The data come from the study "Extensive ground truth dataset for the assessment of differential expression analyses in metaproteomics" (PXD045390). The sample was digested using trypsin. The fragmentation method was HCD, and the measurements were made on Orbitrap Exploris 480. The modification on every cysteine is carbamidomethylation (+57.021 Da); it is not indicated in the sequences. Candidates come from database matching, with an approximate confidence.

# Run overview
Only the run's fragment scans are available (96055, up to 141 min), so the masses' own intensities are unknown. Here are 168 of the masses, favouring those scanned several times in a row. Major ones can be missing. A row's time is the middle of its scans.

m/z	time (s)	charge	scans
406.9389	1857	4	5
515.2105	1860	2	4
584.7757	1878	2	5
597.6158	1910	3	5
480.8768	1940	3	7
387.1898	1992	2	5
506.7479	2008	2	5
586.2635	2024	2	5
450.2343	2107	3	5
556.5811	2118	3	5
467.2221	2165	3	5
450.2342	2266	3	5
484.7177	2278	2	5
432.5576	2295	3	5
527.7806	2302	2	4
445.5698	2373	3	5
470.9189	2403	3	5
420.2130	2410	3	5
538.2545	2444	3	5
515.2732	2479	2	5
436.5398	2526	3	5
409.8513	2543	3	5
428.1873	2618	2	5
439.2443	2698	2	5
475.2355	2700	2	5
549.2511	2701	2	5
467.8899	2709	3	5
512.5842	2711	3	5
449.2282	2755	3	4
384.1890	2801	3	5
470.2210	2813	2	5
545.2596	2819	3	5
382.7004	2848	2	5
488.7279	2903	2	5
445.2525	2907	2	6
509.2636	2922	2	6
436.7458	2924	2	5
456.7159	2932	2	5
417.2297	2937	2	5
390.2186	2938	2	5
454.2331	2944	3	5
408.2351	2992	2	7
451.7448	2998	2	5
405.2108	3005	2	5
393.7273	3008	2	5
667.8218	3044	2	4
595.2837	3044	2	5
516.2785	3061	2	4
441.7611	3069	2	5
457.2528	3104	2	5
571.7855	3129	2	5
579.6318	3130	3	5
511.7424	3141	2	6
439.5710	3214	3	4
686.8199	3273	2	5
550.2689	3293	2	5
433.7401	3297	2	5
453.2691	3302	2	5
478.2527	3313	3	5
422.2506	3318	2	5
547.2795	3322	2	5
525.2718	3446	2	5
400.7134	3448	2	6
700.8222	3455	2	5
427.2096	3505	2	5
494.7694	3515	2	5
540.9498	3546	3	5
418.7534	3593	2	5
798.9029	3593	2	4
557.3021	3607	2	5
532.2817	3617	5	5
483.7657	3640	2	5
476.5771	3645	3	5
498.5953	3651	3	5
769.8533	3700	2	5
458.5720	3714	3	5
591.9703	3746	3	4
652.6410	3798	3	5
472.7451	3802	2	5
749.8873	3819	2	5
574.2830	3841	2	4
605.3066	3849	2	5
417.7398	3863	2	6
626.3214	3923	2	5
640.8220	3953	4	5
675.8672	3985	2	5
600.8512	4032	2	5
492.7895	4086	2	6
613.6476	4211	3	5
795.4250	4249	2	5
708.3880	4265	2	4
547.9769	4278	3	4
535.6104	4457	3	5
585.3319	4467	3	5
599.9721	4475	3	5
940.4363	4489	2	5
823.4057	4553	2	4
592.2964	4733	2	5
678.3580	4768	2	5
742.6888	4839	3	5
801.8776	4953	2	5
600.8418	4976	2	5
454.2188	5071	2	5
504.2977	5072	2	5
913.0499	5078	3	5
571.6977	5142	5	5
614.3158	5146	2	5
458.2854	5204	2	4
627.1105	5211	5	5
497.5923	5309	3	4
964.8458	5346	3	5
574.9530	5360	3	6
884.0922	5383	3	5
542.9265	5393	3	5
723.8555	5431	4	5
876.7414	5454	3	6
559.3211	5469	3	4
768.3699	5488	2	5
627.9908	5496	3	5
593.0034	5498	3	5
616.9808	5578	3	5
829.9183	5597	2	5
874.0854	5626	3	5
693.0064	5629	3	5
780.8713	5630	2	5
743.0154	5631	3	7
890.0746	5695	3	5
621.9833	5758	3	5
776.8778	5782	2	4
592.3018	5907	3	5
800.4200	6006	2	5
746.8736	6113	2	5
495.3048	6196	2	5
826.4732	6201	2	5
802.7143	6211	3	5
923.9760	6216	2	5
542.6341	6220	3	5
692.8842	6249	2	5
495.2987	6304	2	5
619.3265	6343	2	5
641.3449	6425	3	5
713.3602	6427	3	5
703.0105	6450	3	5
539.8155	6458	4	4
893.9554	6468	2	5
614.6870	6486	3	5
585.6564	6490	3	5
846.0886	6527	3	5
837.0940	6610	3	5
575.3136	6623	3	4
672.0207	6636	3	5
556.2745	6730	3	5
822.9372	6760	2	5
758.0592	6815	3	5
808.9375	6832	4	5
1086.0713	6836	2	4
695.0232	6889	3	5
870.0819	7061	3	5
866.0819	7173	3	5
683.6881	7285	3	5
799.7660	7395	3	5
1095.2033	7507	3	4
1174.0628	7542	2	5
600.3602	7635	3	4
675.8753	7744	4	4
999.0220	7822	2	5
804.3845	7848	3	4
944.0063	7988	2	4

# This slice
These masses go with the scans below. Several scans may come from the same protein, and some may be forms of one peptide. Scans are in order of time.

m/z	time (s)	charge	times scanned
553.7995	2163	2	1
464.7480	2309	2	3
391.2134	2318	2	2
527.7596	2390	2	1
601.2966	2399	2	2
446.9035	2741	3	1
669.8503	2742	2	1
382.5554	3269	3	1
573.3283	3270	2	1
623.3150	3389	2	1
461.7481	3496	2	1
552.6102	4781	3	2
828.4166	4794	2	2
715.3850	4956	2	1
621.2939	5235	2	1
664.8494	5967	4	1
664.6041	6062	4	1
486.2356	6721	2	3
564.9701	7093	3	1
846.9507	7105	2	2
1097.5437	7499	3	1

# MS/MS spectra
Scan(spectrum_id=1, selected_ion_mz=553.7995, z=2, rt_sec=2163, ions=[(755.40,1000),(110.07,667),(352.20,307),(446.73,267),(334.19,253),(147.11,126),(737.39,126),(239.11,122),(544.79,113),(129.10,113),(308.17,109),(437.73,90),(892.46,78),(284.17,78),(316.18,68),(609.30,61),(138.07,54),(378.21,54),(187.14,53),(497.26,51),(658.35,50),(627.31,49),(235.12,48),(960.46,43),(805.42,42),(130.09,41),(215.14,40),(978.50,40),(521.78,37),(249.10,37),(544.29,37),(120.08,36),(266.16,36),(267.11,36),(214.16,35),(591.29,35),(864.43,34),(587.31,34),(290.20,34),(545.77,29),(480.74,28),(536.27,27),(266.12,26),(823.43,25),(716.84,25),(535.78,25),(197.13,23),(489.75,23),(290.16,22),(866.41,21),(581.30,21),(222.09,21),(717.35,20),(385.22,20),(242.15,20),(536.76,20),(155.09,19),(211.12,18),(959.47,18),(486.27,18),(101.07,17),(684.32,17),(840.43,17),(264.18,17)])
Shortlist:
1) ITHQTLEHK - 99%
Fragment ions: 147.11 y1; 284.17 y2; 755.40 y6; 378.21 y6^2+; 892.46 y7; 446.73 y7^2+; 497.26 y8^2+; 215.14 b2; 352.20 b3; 581.30 b5; 823.43 b7; 480.74 b8^2+; 129.10 y1-H2O; 130.09 y1-NH3; 266.16 y2-H2O; 737.39 y6-H2O; 437.73 y7-H2O^2+; 197.13 b2-H2O; 334.19 b3-H2O; 805.42 b7-H2O; 187.14 a2; 211.12 internal-TH-CO; 239.11 internal-TH; 266.12 internal-HQ; 101.07 Imm-Q; 110.07 Imm-H

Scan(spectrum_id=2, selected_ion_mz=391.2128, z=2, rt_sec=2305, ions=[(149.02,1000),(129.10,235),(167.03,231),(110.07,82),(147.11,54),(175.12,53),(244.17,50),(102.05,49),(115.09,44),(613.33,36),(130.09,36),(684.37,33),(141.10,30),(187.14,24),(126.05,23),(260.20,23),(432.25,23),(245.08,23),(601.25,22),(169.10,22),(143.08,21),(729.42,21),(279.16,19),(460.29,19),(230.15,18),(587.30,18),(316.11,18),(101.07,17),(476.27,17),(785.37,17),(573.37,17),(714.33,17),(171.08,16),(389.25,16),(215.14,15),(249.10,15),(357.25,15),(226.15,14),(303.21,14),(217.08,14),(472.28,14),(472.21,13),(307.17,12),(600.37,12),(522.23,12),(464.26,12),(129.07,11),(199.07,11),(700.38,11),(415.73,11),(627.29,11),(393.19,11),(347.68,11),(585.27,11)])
Shortlist:
1) PAHSELK - 90%
Fragment ions: 147.11 y1; 260.20 y2; 476.27 y4; 613.33 y5; 307.17 y5^2+; 684.37 y6; 169.10 b2; 393.19 b4; 522.23 b5; 129.10 y1-H2O; 130.09 y1-NH3; 141.10 a2; 102.05 Imm-E; 110.07 Imm-H

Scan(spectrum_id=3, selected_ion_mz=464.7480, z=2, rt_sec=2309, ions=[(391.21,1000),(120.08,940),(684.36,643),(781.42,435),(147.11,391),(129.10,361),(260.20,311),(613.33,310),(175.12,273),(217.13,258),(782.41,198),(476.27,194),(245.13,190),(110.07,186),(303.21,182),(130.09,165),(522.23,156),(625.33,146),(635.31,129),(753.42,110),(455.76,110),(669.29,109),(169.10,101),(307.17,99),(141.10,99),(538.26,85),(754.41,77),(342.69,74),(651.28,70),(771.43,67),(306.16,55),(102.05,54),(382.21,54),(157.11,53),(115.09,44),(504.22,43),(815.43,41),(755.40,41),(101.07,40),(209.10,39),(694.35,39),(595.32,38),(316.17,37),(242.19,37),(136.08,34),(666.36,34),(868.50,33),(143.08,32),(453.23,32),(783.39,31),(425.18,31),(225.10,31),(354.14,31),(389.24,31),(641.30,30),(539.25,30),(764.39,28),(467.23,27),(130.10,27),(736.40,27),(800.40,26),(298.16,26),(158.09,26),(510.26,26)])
Compared with scan 2, the neutral mass is about 147.07 Da heavier. Shared peaks include that scan's y1, y2, y4, y5, y5^2+ and y6. Moved by the same mass: that scan's b2 to 316.17 (b3 here), b5 to 669.29 (b6 here).
Shortlist:
1) FPAHSELK - 99%
Fragment ions: 147.11 y1; 260.20 y2; 389.24 y3; 476.27 y4; 613.33 y5; 307.17 y5^2+; 684.36 y6; 342.69 y6^2+; 781.42 y7; 391.21 y7^2+; 245.13 b2; 316.17 b3; 453.23 b4; 669.29 b6; 129.10 y1-H2O; 130.09 y1-NH3; 242.19 y2-H2O; 595.32 y5-H2O; 666.36 y6-H2O; 764.39 y7-NH3; 382.21 y7-H2O^2+; 298.16 b3-H2O; 651.28 b6-H2O; 217.13 a2; 641.30 a6; 141.10 internal-PA-CO; 169.10 internal-PA; 209.10 internal-AH; 225.10 internal-HS; 306.16 internal-PAH; 354.14 internal-HSE; 425.18 internal-AHSE; 467.23 internal-HSEL; 522.23 internal-PAHSE; 635.31 internal-PAHSEL; 102.05 Imm-E; 110.07 Imm-H; 120.08 Imm-F

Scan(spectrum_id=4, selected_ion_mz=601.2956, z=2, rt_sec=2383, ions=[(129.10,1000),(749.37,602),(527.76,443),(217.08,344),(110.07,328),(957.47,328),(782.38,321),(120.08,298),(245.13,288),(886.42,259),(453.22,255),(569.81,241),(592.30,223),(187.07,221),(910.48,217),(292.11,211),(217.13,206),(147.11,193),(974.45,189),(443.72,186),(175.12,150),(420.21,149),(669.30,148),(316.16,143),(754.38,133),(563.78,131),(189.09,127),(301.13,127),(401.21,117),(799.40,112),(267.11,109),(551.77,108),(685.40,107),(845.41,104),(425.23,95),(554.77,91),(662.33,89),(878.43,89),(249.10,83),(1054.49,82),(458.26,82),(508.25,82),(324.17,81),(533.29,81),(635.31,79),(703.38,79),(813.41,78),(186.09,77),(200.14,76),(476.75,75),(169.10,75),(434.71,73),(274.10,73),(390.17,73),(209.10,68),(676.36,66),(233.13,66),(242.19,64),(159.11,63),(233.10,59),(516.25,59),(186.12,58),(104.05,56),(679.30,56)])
Compared with scan 3, the neutral mass is about 273.10 Da heavier. The peaks in common include that scan's b2, b3, b4 and b6. Moved by the same mass: scan 3's y1 to 420.21 (y4 here), y2 to 533.29 (y5 here), y3 to 662.33 (y6 here), y4 to 749.37 (y7 here), y5 to 886.42 (y8 here).
Shortlist:
1) FPAHSELKSEG - 99%
Fragment ions: 292.11 y3; 420.21 y4; 533.29 y5; 662.33 y6; 749.37 y7; 886.42 y8; 443.72 y8^2+; 957.47 y9; 527.76 y10^2+; 245.13 b2; 316.16 b3; 453.22 b4; 669.30 b6; 782.38 b7; 910.48 b8; 563.78 b10^2+; 187.07 y2-H2O; 274.10 y3-H2O; 434.71 y8-H2O^2+; 554.77 b10-H2O^2+; 217.13 a2; 425.23 a4; 754.38 a7; 592.30 precursor-H2O^2+; 169.10 internal-PA; 189.09 internal-SE-CO; 209.10 internal-AH; 217.08 internal-SE; 242.19 internal-LK; 458.26 internal-SELK; 635.31 internal-PAHSEL; 110.07 Imm-H; 120.08 Imm-F

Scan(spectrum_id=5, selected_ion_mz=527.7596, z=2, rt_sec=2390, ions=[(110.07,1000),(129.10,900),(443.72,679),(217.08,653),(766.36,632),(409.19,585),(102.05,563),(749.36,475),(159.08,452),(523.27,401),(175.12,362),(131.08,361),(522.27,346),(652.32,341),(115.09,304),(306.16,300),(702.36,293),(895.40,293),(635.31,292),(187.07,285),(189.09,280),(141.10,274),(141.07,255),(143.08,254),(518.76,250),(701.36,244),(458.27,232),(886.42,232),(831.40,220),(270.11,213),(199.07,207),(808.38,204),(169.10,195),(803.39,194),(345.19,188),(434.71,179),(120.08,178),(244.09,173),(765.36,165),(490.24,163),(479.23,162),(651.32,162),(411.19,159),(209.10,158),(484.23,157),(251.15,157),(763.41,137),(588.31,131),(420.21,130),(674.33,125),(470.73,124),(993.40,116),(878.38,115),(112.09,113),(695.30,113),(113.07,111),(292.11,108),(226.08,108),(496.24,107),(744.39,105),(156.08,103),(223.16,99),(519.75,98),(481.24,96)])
Relative to scan 4, the neutral mass is about 147.07 Da lighter. Shared peaks include scan 4's y3, y4, y7, y8 and y8^2+. Moved by the same mass, divided by the ion's charge: scan 4's b3 to 169.10 (b2 here), b7 to 635.31 (b6 here), b8 to 763.41 (b7 here), b10^2+ to 490.24 (b9^2+ here).
Shortlist:
1) PAHSELKSEG - 99%
Fragment ions: 292.11 y3; 420.21 y4; 749.36 y7; 886.42 y8; 443.72 y8^2+; 479.23 y9^2+; 169.10 b2; 306.16 b3; 635.31 b6; 763.41 b7; 490.24 b9^2+; 187.07 y2-H2O; 434.71 y8-H2O^2+; 481.24 b9-H2O^2+; 141.10 a2; 518.76 precursor-H2O^2+; 102.05 Imm-E; 110.07 Imm-H

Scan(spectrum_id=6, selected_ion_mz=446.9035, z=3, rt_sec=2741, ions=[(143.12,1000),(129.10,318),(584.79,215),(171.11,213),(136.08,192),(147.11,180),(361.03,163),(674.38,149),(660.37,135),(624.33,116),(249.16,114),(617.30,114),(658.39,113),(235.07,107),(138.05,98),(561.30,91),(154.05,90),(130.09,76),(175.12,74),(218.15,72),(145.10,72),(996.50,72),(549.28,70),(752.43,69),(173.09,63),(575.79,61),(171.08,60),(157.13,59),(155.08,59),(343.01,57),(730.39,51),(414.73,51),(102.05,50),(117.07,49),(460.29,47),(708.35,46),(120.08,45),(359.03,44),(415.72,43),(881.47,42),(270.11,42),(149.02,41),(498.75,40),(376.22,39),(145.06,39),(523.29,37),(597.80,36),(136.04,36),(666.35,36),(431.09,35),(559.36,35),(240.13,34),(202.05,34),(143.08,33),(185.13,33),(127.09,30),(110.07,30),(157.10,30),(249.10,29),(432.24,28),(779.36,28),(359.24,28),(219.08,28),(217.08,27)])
Shortlist:
1) GIATDEKTFSAAK - 99%
Fragment ions: 147.11 y1; 218.15 y2; 145.10 y3^2+; 376.22 y4; 523.29 y5; 624.33 y6; 752.43 y7; 881.47 y8; 996.50 y9; 498.75 y9^2+; 549.28 y10^2+; 584.79 y11^2+; 171.11 b2; 129.10 y1-H2O; 130.09 y1-NH3; 432.24 y8-H2O^2+; 575.79 y11-H2O^2+; 143.12 a2; 143.08 internal-AA; 155.08 internal-AT-H2O; 157.13 internal-IA-CO; 173.09 internal-AT; 185.13 internal-IA; 217.08 internal-TD; 102.05 Imm-E; 120.08 Imm-F

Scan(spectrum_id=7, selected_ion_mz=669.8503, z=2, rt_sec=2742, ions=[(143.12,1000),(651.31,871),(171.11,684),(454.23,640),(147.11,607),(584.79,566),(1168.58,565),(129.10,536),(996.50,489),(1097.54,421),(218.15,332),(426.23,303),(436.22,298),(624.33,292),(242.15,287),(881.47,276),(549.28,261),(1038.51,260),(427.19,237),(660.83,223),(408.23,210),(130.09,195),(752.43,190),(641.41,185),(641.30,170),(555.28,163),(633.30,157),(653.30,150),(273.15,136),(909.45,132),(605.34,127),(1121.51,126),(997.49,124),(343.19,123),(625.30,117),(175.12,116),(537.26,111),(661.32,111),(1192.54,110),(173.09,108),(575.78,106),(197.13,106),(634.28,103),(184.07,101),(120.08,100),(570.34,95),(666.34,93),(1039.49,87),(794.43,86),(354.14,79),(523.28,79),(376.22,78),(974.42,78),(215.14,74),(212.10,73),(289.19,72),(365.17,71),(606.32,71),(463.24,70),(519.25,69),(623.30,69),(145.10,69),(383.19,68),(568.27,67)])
Same neutral mass as scan 6, at another charge and at about the same time. Recurring here: scan 6's y4, y5, y6, y7, y8, y9, y10^2+ and y11^2+.
Shortlist:
1) GIATDEKTFSAAK - 99%
Fragment ions: 147.11 y1; 218.15 y2; 289.19 y3; 376.22 y4; 523.28 y5; 624.33 y6; 752.43 y7; 881.47 y8; 996.50 y9; 1097.54 y10; 549.28 y10^2+; 1168.58 y11; 584.79 y11^2+; 171.11 b2; 242.15 b3; 343.19 b4; 129.10 y1-H2O; 130.09 y1-NH3; 606.32 y6-H2O; 575.78 y11-H2O^2+; 143.12 a2; 660.83 precursor-H2O^2+; 145.10 internal-AT-CO; 173.09 internal-AT; 120.08 Imm-F

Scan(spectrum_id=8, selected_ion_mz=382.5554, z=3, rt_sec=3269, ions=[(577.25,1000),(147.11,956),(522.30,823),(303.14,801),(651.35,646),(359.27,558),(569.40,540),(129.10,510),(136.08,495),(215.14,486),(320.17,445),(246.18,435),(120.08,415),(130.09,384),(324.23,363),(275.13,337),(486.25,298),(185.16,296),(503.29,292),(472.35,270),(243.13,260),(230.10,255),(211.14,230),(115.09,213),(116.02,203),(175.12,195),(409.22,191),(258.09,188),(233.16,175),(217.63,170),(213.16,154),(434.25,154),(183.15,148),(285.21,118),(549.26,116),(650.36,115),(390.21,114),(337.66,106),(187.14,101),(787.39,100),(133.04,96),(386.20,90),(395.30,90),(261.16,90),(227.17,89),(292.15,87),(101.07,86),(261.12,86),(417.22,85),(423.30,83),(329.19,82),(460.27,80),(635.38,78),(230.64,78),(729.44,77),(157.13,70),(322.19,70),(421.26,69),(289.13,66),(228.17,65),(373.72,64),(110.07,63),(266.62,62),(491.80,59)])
Shortlist:
1) YRPCPLLVK - 99%
Fragment ions: 147.11 y1; 246.18 y2; 359.27 y3; 472.35 y4; 569.40 y5; 285.21 y5^2+; 729.44 y6; 491.80 y8^2+; 320.17 b2; 417.22 b3; 577.25 b4; 289.13 b4^2+; 337.66 b5^2+; 787.39 b6; 129.10 y1-H2O; 130.09 y1-NH3; 228.17 y2-H2O; 303.14 b2-NH3; 549.26 a4; 183.15 internal-PL-CO; 185.16 internal-LV-CO; 211.14 internal-PL; 213.16 internal-LV; 227.17 internal-LL; 230.10 internal-PC-CO; 258.09 internal-PC; 324.23 internal-PLL; 423.30 internal-PLLV; 133.04 Imm-C(cam); 136.08 Imm-Y

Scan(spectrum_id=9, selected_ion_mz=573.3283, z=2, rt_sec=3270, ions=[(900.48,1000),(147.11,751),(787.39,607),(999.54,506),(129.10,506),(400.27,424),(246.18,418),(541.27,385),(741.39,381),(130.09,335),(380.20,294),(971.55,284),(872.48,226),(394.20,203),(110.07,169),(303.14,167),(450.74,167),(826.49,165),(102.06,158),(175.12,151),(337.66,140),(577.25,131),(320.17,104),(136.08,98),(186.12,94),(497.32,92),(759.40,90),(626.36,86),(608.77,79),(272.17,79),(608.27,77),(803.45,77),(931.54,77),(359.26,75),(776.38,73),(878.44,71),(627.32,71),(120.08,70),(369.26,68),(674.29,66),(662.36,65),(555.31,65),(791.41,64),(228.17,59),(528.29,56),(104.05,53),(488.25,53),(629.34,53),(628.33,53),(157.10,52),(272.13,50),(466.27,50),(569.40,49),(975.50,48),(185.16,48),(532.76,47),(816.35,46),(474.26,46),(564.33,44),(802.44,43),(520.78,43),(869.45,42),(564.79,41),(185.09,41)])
The same neutral mass as scan 8, in a different charge state and at about the same time. The peaks in common include that scan's b2, b4, b5^2+, b6, y1, y2, y3 and y5.
Shortlist:
1) YRPCPLLVK - 99%
Fragment ions: 147.11 y1; 246.18 y2; 359.26 y3; 569.40 y5; 826.49 y7; 320.17 b2; 577.25 b4; 337.66 b5^2+; 787.39 b6; 394.20 b6^2+; 900.48 b7; 450.74 b7^2+; 999.54 b8; 129.10 y1-H2O; 130.09 y1-NH3; 228.17 y2-H2O; 303.14 b2-NH3; 759.40 a6; 872.48 a7; 971.55 a8; 564.33 precursor-H2O^2+; 136.08 Imm-Y
Likely co-fragmented peptide: RVLQEDPSEFDPRK (3+), giving 400.27 y3; 497.32 b4; 626.36 b5; 662.36 y5; 741.39 b6; 791.41 y6; 878.44 y7

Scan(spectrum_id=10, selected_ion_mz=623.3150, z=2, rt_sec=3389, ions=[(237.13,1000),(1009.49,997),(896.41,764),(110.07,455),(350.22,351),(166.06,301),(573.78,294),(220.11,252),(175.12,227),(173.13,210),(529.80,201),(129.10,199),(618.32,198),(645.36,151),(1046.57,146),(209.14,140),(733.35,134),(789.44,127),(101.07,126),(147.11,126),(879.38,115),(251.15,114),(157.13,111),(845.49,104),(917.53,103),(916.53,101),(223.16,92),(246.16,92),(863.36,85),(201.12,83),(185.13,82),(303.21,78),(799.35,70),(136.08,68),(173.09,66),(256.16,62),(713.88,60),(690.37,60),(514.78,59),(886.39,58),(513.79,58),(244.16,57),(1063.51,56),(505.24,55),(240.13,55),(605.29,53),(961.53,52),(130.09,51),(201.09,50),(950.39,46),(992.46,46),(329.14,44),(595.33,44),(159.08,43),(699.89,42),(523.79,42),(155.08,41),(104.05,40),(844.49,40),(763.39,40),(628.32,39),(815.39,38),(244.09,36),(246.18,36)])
Shortlist:
1) VHIYDLSQDR - 99%
Fragment ions: 175.12 y1; 505.24 y4; 618.32 y5; 733.35 y6; 896.41 y7; 1009.49 y8; 573.78 y9^2+; 237.13 b2; 350.22 b3; 879.38 y7-NH3; 992.46 y8-NH3; 209.14 a2; 173.13 internal-LS-CO; 201.12 internal-LS; 223.16 internal-HI-CO; 244.09 internal-QD; 251.15 internal-HI; 101.07 Imm-Q; 110.07 Imm-H; 136.08 Imm-Y

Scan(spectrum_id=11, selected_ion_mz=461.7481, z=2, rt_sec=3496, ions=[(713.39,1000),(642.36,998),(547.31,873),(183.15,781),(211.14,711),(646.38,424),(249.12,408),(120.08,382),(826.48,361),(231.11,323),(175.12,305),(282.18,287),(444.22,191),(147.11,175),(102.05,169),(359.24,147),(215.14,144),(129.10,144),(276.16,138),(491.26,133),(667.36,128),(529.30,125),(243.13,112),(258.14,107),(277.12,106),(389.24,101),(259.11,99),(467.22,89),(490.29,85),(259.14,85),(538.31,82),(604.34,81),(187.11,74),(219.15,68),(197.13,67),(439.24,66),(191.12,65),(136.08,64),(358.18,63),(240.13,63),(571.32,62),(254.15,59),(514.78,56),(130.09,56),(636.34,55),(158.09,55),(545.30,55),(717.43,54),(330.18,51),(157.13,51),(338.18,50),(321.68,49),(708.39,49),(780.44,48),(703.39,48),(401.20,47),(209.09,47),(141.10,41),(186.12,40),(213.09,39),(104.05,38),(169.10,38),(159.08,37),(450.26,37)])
Shortlist:
1) EFVGTLEK - 99%
Fragment ions: 147.11 y1; 389.24 y3; 490.29 y4; 547.31 y5; 646.38 y6; 277.12 b2; 129.10 y1-H2O; 130.09 y1-NH3; 258.14 y2-H2O; 529.30 y5-H2O; 259.11 b2-H2O; 358.18 b3-H2O; 102.05 a1; 249.12 a2; 401.20 internal-GTLE; 120.08 Imm-F

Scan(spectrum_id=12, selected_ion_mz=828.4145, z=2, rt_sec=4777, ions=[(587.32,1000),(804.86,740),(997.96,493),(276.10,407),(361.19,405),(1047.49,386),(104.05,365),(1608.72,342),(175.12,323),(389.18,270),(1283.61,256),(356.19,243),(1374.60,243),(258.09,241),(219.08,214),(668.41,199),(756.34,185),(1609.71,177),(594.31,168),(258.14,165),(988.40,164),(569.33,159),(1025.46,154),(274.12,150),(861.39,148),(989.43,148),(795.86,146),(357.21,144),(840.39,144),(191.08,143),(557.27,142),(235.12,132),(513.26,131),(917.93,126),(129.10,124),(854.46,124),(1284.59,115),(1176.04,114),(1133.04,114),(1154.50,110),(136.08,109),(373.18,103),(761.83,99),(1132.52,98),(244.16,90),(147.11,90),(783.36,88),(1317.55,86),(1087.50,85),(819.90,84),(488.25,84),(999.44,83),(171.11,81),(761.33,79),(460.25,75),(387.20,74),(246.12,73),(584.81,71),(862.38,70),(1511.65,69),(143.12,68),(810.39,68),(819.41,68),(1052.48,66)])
Shortlist:
1) GFYDYRGEVPVPTR - 90%
Fragment ions: 175.12 y1; 569.33 y5; 668.41 y6; 854.46 y8; 587.32 y10^2+; 988.40 b8; 1087.50 b9; 1283.61 b11; 356.19 y3-NH3; 819.41 precursor-H2O^2+; 819.90 precursor-NH3^2+; 136.08 Imm-Y
Likely co-fragmented peptide: MSGLVCLLPHGYEGQGPEHSSAR (3+), giving 219.08 b2; 276.10 b3; 389.18 b4; 488.25 b5; 1374.60 y13

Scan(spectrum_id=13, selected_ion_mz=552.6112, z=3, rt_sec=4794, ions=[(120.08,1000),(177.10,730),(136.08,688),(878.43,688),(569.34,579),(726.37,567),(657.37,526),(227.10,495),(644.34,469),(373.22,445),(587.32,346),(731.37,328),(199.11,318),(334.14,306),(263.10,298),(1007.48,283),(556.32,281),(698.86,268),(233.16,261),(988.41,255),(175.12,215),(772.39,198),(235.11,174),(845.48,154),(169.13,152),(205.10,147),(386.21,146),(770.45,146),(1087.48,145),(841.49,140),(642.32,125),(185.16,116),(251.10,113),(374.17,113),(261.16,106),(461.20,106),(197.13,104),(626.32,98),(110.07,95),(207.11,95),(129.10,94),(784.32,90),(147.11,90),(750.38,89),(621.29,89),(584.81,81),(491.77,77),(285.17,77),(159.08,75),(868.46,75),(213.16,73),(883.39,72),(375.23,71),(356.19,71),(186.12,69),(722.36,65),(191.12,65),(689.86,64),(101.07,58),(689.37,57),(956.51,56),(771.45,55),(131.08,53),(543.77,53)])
The same neutral mass as scan 12, in a different charge state and at about the same time. The peaks in common include scan 12's b8, b9, y1, y5 and y10^2+.
Shortlist:
1) GFYDYRGEVPVPTR - 90%
Fragment ions: 175.12 y1; 373.22 y3; 569.34 y5; 285.17 y5^2+; 587.32 y10^2+; 726.37 y12^2+; 205.10 b2; 988.41 b8; 1087.48 b9; 356.19 y3-NH3; 177.10 a2; 120.08 Imm-F; 136.08 Imm-Y

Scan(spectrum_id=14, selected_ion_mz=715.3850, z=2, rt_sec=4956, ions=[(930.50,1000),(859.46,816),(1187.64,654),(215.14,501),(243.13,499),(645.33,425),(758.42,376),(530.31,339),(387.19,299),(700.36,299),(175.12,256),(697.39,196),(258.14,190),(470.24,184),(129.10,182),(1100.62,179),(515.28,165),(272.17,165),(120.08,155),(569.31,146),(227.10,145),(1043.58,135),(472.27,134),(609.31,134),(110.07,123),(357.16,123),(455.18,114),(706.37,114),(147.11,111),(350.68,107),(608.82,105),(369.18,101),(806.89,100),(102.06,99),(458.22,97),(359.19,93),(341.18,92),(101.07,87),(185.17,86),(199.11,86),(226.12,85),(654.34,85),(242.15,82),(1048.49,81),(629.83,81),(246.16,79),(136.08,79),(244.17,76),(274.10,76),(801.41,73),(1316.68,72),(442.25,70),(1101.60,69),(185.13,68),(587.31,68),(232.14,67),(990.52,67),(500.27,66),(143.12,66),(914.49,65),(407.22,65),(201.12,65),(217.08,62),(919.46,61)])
Shortlist:
1) IESGLATIN[+0.9840]GNLAR - 99%
Fragment ions: 175.12 y1; 246.16 y2; 530.31 y5; 645.33 y6; 758.42 y7; 859.46 y8; 930.50 y9; 1043.58 y10; 1187.64 y12; 1316.68 y13; 243.13 b2; 387.19 b4; 500.27 b5; 369.18 b4-H2O; 654.34 b7-H2O; 215.14 a2; 359.19 a4; 472.27 a5; 185.13 internal-LA; 217.08 internal-ES; 242.15 internal-GLA; 258.14 internal-SGL; 274.10 internal-ESG; 102.06 Imm-E

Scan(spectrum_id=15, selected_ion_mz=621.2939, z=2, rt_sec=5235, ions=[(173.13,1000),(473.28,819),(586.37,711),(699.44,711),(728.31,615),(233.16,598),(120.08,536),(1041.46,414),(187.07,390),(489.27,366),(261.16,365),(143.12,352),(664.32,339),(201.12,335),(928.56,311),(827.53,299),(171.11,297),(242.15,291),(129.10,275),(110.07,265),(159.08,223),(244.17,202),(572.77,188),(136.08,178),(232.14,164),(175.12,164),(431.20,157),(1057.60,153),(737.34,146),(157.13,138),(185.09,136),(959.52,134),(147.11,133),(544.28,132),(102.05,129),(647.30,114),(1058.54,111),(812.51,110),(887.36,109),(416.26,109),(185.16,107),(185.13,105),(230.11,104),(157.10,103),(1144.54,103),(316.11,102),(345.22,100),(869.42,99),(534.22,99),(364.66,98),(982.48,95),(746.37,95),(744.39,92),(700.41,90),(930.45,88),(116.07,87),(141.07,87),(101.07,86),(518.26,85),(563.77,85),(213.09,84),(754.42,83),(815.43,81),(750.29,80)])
Shortlist: not identified

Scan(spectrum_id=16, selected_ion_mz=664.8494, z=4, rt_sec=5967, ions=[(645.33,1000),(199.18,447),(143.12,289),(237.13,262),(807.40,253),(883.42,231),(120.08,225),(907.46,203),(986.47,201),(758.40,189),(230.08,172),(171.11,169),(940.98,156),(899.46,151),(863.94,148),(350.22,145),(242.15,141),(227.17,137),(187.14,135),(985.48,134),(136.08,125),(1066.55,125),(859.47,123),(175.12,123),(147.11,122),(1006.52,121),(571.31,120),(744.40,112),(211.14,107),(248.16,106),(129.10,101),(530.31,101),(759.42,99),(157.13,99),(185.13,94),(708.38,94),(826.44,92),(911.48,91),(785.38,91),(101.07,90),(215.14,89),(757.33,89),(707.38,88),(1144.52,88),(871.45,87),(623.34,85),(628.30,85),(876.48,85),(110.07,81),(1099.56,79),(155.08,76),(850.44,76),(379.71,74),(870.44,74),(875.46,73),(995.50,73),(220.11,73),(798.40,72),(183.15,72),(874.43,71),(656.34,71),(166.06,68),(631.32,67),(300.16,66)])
Compared with scan 14, this peptide measures about 1226.61 Da heavier. The peaks in common include scan 14's y1, y5, y6, y7 and y8.
Shortlist:
1) VHIYDLSQDRIESGLATIN[+0.9840]GNLAR - 85%
Fragment ions: 175.12 y1; 530.31 y5; 645.33 y6; 758.40 y7; 379.71 y7^2+; 859.47 y8; 237.13 b2; 350.22 b3; 628.30 b5; 807.40 b14^2+; 863.94 b15^2+; 899.46 b16^2+; 1006.52 b18^2+; 798.40 b14-H2O^2+; 940.98 b17-H2O^2+; 242.15 internal-GLA; 101.07 Imm-Q; 110.07 Imm-H; 136.08 Imm-Y

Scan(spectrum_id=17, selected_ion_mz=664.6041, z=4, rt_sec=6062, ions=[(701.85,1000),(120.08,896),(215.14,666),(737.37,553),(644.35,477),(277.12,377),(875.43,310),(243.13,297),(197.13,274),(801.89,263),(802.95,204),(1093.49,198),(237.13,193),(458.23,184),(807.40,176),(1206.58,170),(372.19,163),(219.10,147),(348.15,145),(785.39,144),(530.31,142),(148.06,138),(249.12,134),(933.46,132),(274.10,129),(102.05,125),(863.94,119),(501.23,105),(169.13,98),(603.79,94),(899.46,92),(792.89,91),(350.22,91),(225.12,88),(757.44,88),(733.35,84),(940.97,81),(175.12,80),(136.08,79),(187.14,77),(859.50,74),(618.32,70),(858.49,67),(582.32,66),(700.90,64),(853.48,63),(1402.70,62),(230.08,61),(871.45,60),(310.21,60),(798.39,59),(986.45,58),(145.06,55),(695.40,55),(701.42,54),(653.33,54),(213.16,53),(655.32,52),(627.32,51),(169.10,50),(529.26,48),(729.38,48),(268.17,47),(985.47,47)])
Against scan 16, the neutral mass is about 0.98 Da lighter. Shared peaks include that scan's b2, b3, b14^2+, b15^2+, b16^2+, y1 and y5. Shifted by that mass: scan 16's y6 to 644.35, y7 to 757.44, y8 to 858.49.
Shortlist:
1) VHIYDLSQDRIESGLATINGNLAR - 90%
Fragment ions: 175.12 y1; 530.31 y5; 644.35 y6; 757.44 y7; 858.49 y8; 237.13 b2; 350.22 b3; 807.40 b14^2+; 863.94 b15^2+; 899.46 b16^2+; 627.32 y6-NH3; 798.39 b14-H2O^2+; 940.97 b17-H2O^2+; 102.05 Imm-E; 136.08 Imm-Y
Likely co-fragmented peptide: ELFEAPVLCSLDEERGK (3+), giving 243.13 b2; 618.32 y5; 733.35 y6; 933.46 y8; 1093.49 y9; 1206.58 y10; 1402.70 y12

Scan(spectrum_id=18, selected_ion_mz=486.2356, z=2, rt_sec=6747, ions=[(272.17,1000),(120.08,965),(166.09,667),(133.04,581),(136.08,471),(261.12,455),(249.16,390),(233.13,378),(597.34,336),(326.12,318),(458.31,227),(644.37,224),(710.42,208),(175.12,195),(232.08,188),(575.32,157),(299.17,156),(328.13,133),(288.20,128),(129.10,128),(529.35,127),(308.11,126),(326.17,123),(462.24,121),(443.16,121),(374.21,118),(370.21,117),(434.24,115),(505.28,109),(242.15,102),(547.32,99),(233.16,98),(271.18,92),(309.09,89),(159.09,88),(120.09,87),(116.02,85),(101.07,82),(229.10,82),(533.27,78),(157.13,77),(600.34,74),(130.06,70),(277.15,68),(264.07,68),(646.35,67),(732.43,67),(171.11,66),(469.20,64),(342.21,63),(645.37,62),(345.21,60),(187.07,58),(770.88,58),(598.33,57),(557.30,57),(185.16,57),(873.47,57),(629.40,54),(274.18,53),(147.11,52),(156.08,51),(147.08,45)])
Shortlist: none found

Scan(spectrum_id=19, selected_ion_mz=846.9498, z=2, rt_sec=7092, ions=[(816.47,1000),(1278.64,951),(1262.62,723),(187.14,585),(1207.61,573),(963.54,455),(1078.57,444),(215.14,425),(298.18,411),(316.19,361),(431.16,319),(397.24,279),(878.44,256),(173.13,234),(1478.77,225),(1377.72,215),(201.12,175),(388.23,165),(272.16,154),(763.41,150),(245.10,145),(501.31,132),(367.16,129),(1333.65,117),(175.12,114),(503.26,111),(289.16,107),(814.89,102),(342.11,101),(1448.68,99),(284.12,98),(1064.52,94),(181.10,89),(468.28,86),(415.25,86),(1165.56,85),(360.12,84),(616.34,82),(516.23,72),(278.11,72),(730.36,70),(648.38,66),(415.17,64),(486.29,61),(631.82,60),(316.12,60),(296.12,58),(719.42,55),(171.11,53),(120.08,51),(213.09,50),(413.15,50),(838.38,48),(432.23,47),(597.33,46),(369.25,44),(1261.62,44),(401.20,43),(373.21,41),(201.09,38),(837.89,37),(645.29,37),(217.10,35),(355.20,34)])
Shortlist:
1) TITVAEDFPAFIVNR - 99%
Fragment ions: 175.12 y1; 289.16 y2; 388.23 y3; 501.31 y4; 648.38 y5; 719.42 y6; 816.47 y7; 963.54 y8; 1078.57 y9; 1207.61 y10; 1278.64 y11; 1377.72 y12; 1478.77 y13; 215.14 b2; 316.19 b3; 415.25 b4; 486.29 b5; 730.36 b7; 1261.62 y11-NH3; 298.18 b3-H2O; 397.24 b4-H2O; 468.28 b5-H2O; 597.33 b6-H2O; 187.14 a2; 171.11 internal-VA; 173.13 internal-TV-CO; 201.09 internal-AE; 201.12 internal-TV; 272.16 internal-TVA; 401.20 internal-TVAE; 120.08 Imm-F
Likely co-fragmented peptide: M[+15.9949]PDAPTWDFIADAAR (2+), giving 245.10 b2; 360.12 b3; 431.16 b4; 503.26 y5; 616.34 y6; 763.41 y7; 878.44 y8; 1064.52 y9; 1165.56 y10; 1262.62 y11; 1333.65 y12; 1448.68 y13

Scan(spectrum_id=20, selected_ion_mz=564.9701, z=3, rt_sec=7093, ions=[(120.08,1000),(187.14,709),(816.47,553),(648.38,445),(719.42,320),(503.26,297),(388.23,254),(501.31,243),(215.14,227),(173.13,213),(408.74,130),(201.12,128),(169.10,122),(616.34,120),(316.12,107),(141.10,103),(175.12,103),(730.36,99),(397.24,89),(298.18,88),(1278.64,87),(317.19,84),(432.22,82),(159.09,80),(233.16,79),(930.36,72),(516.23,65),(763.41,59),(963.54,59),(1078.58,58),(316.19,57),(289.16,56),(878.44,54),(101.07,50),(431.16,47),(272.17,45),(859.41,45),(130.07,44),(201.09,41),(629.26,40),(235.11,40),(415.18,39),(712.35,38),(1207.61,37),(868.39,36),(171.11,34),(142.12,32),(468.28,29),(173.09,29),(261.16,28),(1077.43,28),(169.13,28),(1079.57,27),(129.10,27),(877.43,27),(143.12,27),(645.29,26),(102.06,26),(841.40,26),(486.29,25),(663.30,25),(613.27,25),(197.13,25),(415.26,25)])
Same neutral mass as scan 19, in a different charge state and at about the same time. Shared peaks include that scan's y3, y4, y5, y6, y7, y8, y10 and y11.
Shortlist:
1) TITVAEDFPAFIVNR - 99%
Fragment ions: 175.12 y1; 289.16 y2; 388.23 y3; 501.31 y4; 648.38 y5; 719.42 y6; 816.47 y7; 408.74 y7^2+; 963.54 y8; 1207.61 y10; 1278.64 y11; 215.14 b2; 415.26 b4; 486.29 b5; 730.36 b7; 877.43 b8; 197.13 b2-H2O; 298.18 b3-H2O; 397.24 b4-H2O; 468.28 b5-H2O; 712.35 b7-H2O; 859.41 b8-H2O; 187.14 a2; 141.10 internal-PA-CO; 143.12 internal-VA-CO; 169.10 internal-PA; 171.11 internal-VA; 173.09 internal-AE-CO; 173.13 internal-TV-CO; 201.09 internal-AE; 201.12 internal-TV; 233.16 internal-FI-CO; 261.16 internal-FI; 316.12 internal-AED; 415.18 internal-VAED; 102.06 Imm-E; 120.08 Imm-F
Likely co-fragmented peptide: M[+15.9949]PDAPTWDFIADAAR (3+), giving 317.19 y3; 431.16 b4; 432.22 y4; 503.26 y5; 616.34 y6; 629.26 b6; 763.41 y7; 878.44 y8; 930.36 b8; 1077.43 b9

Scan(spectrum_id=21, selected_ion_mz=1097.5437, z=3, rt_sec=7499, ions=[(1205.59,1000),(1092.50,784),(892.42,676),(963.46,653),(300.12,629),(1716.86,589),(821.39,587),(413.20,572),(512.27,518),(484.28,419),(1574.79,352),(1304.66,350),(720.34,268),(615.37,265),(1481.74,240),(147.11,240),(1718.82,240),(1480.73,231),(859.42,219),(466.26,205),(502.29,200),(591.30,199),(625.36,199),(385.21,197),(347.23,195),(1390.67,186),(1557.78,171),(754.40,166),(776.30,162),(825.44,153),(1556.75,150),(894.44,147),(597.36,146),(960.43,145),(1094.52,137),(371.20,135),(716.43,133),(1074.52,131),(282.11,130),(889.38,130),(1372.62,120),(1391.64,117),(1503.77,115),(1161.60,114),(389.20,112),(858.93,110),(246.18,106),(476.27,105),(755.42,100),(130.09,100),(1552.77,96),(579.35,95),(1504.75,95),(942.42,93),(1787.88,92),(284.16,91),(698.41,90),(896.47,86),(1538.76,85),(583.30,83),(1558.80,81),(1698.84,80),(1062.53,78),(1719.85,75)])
Shortlist:
1) STLSLITGSSDVNDLAPSDLVIEAATEDETVK - 90%
Fragment ions: 147.11 y1; 246.18 y2; 347.23 y3; 476.27 y4; 591.30 y5; 720.34 y6; 821.39 y7; 892.42 y8; 963.46 y9; 1092.50 y10; 1205.59 y11; 1304.66 y12; 1716.86 y16; 858.93 y16^2+; 1787.88 y17; 894.44 y17^2+; 389.20 b4; 502.29 b5; 615.37 b6; 716.43 b7; 1062.53 b11; 1161.60 b12; 1390.67 b14; 1503.77 b15; 1574.79 b16; 130.09 y1-NH3; 1698.84 y16-H2O; 284.16 b3-H2O; 484.28 b5-H2O; 597.36 b6-H2O; 698.41 b7-H2O; 1557.78 b16-NH3; 282.11 internal-PSD-H2O; 300.12 internal-PSD; 385.21 internal-IEAA; 413.20 internal-PSDL; 512.27 internal-PSDLV; 625.36 internal-PSDLVI

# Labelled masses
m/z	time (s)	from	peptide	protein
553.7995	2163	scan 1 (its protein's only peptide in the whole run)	ITHQTLEHK	Nucleotidyltransferase family protein (A0A4Q8XRY5) (rests on one peptide)
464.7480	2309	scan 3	FPAHSELK	Glutathione S-transferase (Q1MIX5)
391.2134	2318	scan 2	PAHSELK	Glutathione S-transferase (Q1MIX5)
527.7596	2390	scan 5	PAHSELKSEG	Glutathione S-transferase (Q1MIX5)
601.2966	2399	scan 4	FPAHSELKSEG	Glutathione S-transferase (Q1MIX5)
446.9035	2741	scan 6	GIATDEKTFSAAK	hbdA
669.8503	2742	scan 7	GIATDEKTFSAAK	hbdA
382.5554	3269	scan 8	YRPCPLLVK	hbdA
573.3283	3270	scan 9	YRPCPLLVK	hbdA
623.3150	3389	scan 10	VHIYDLSQDR	hbdA
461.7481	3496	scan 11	EFVGTLEK	hbdA
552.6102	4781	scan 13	GFYDYRGEVPVPTR	hbdA
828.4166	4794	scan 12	GFYDYRGEVPVPTR	hbdA
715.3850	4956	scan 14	IESGLATIN[+0.9840]GNLAR	hbdA
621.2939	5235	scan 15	unknown	-
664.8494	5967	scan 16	VHIYDLSQDRIESGLATIN[+0.9840]GNLAR	hbdA
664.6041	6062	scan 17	VHIYDLSQDRIESGLATINGNLAR	hbdA
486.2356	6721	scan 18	unknown	-
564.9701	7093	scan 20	TITVAEDFPAFIVNR	hbdA
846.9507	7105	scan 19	TITVAEDFPAFIVNR	hbdA
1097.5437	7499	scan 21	STLSLITGSSDVNDLAPSDLVIEAATEDETVK	hbdA

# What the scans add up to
- Scans 2, 3, 4 and 5: 4 peptides of Glutathione S-transferase (RL1590, Q1MIX5, Rhizobium johnstonii). These scans cover residues 188-198 of its 198 residues.
- Scans 6, 7, 8, 9, 10, 11, 12, 13, 14, 16, 17, 19, 20 and 21: 9 peptides of 3-hydroxybutyryl-CoA dehydrogenase (hbdA, Q1MB75, Rhizobium johnstonii). These scans cover residues 31-54, 68-99, 158-193, 258-266 and 280-293 of its 293 residues.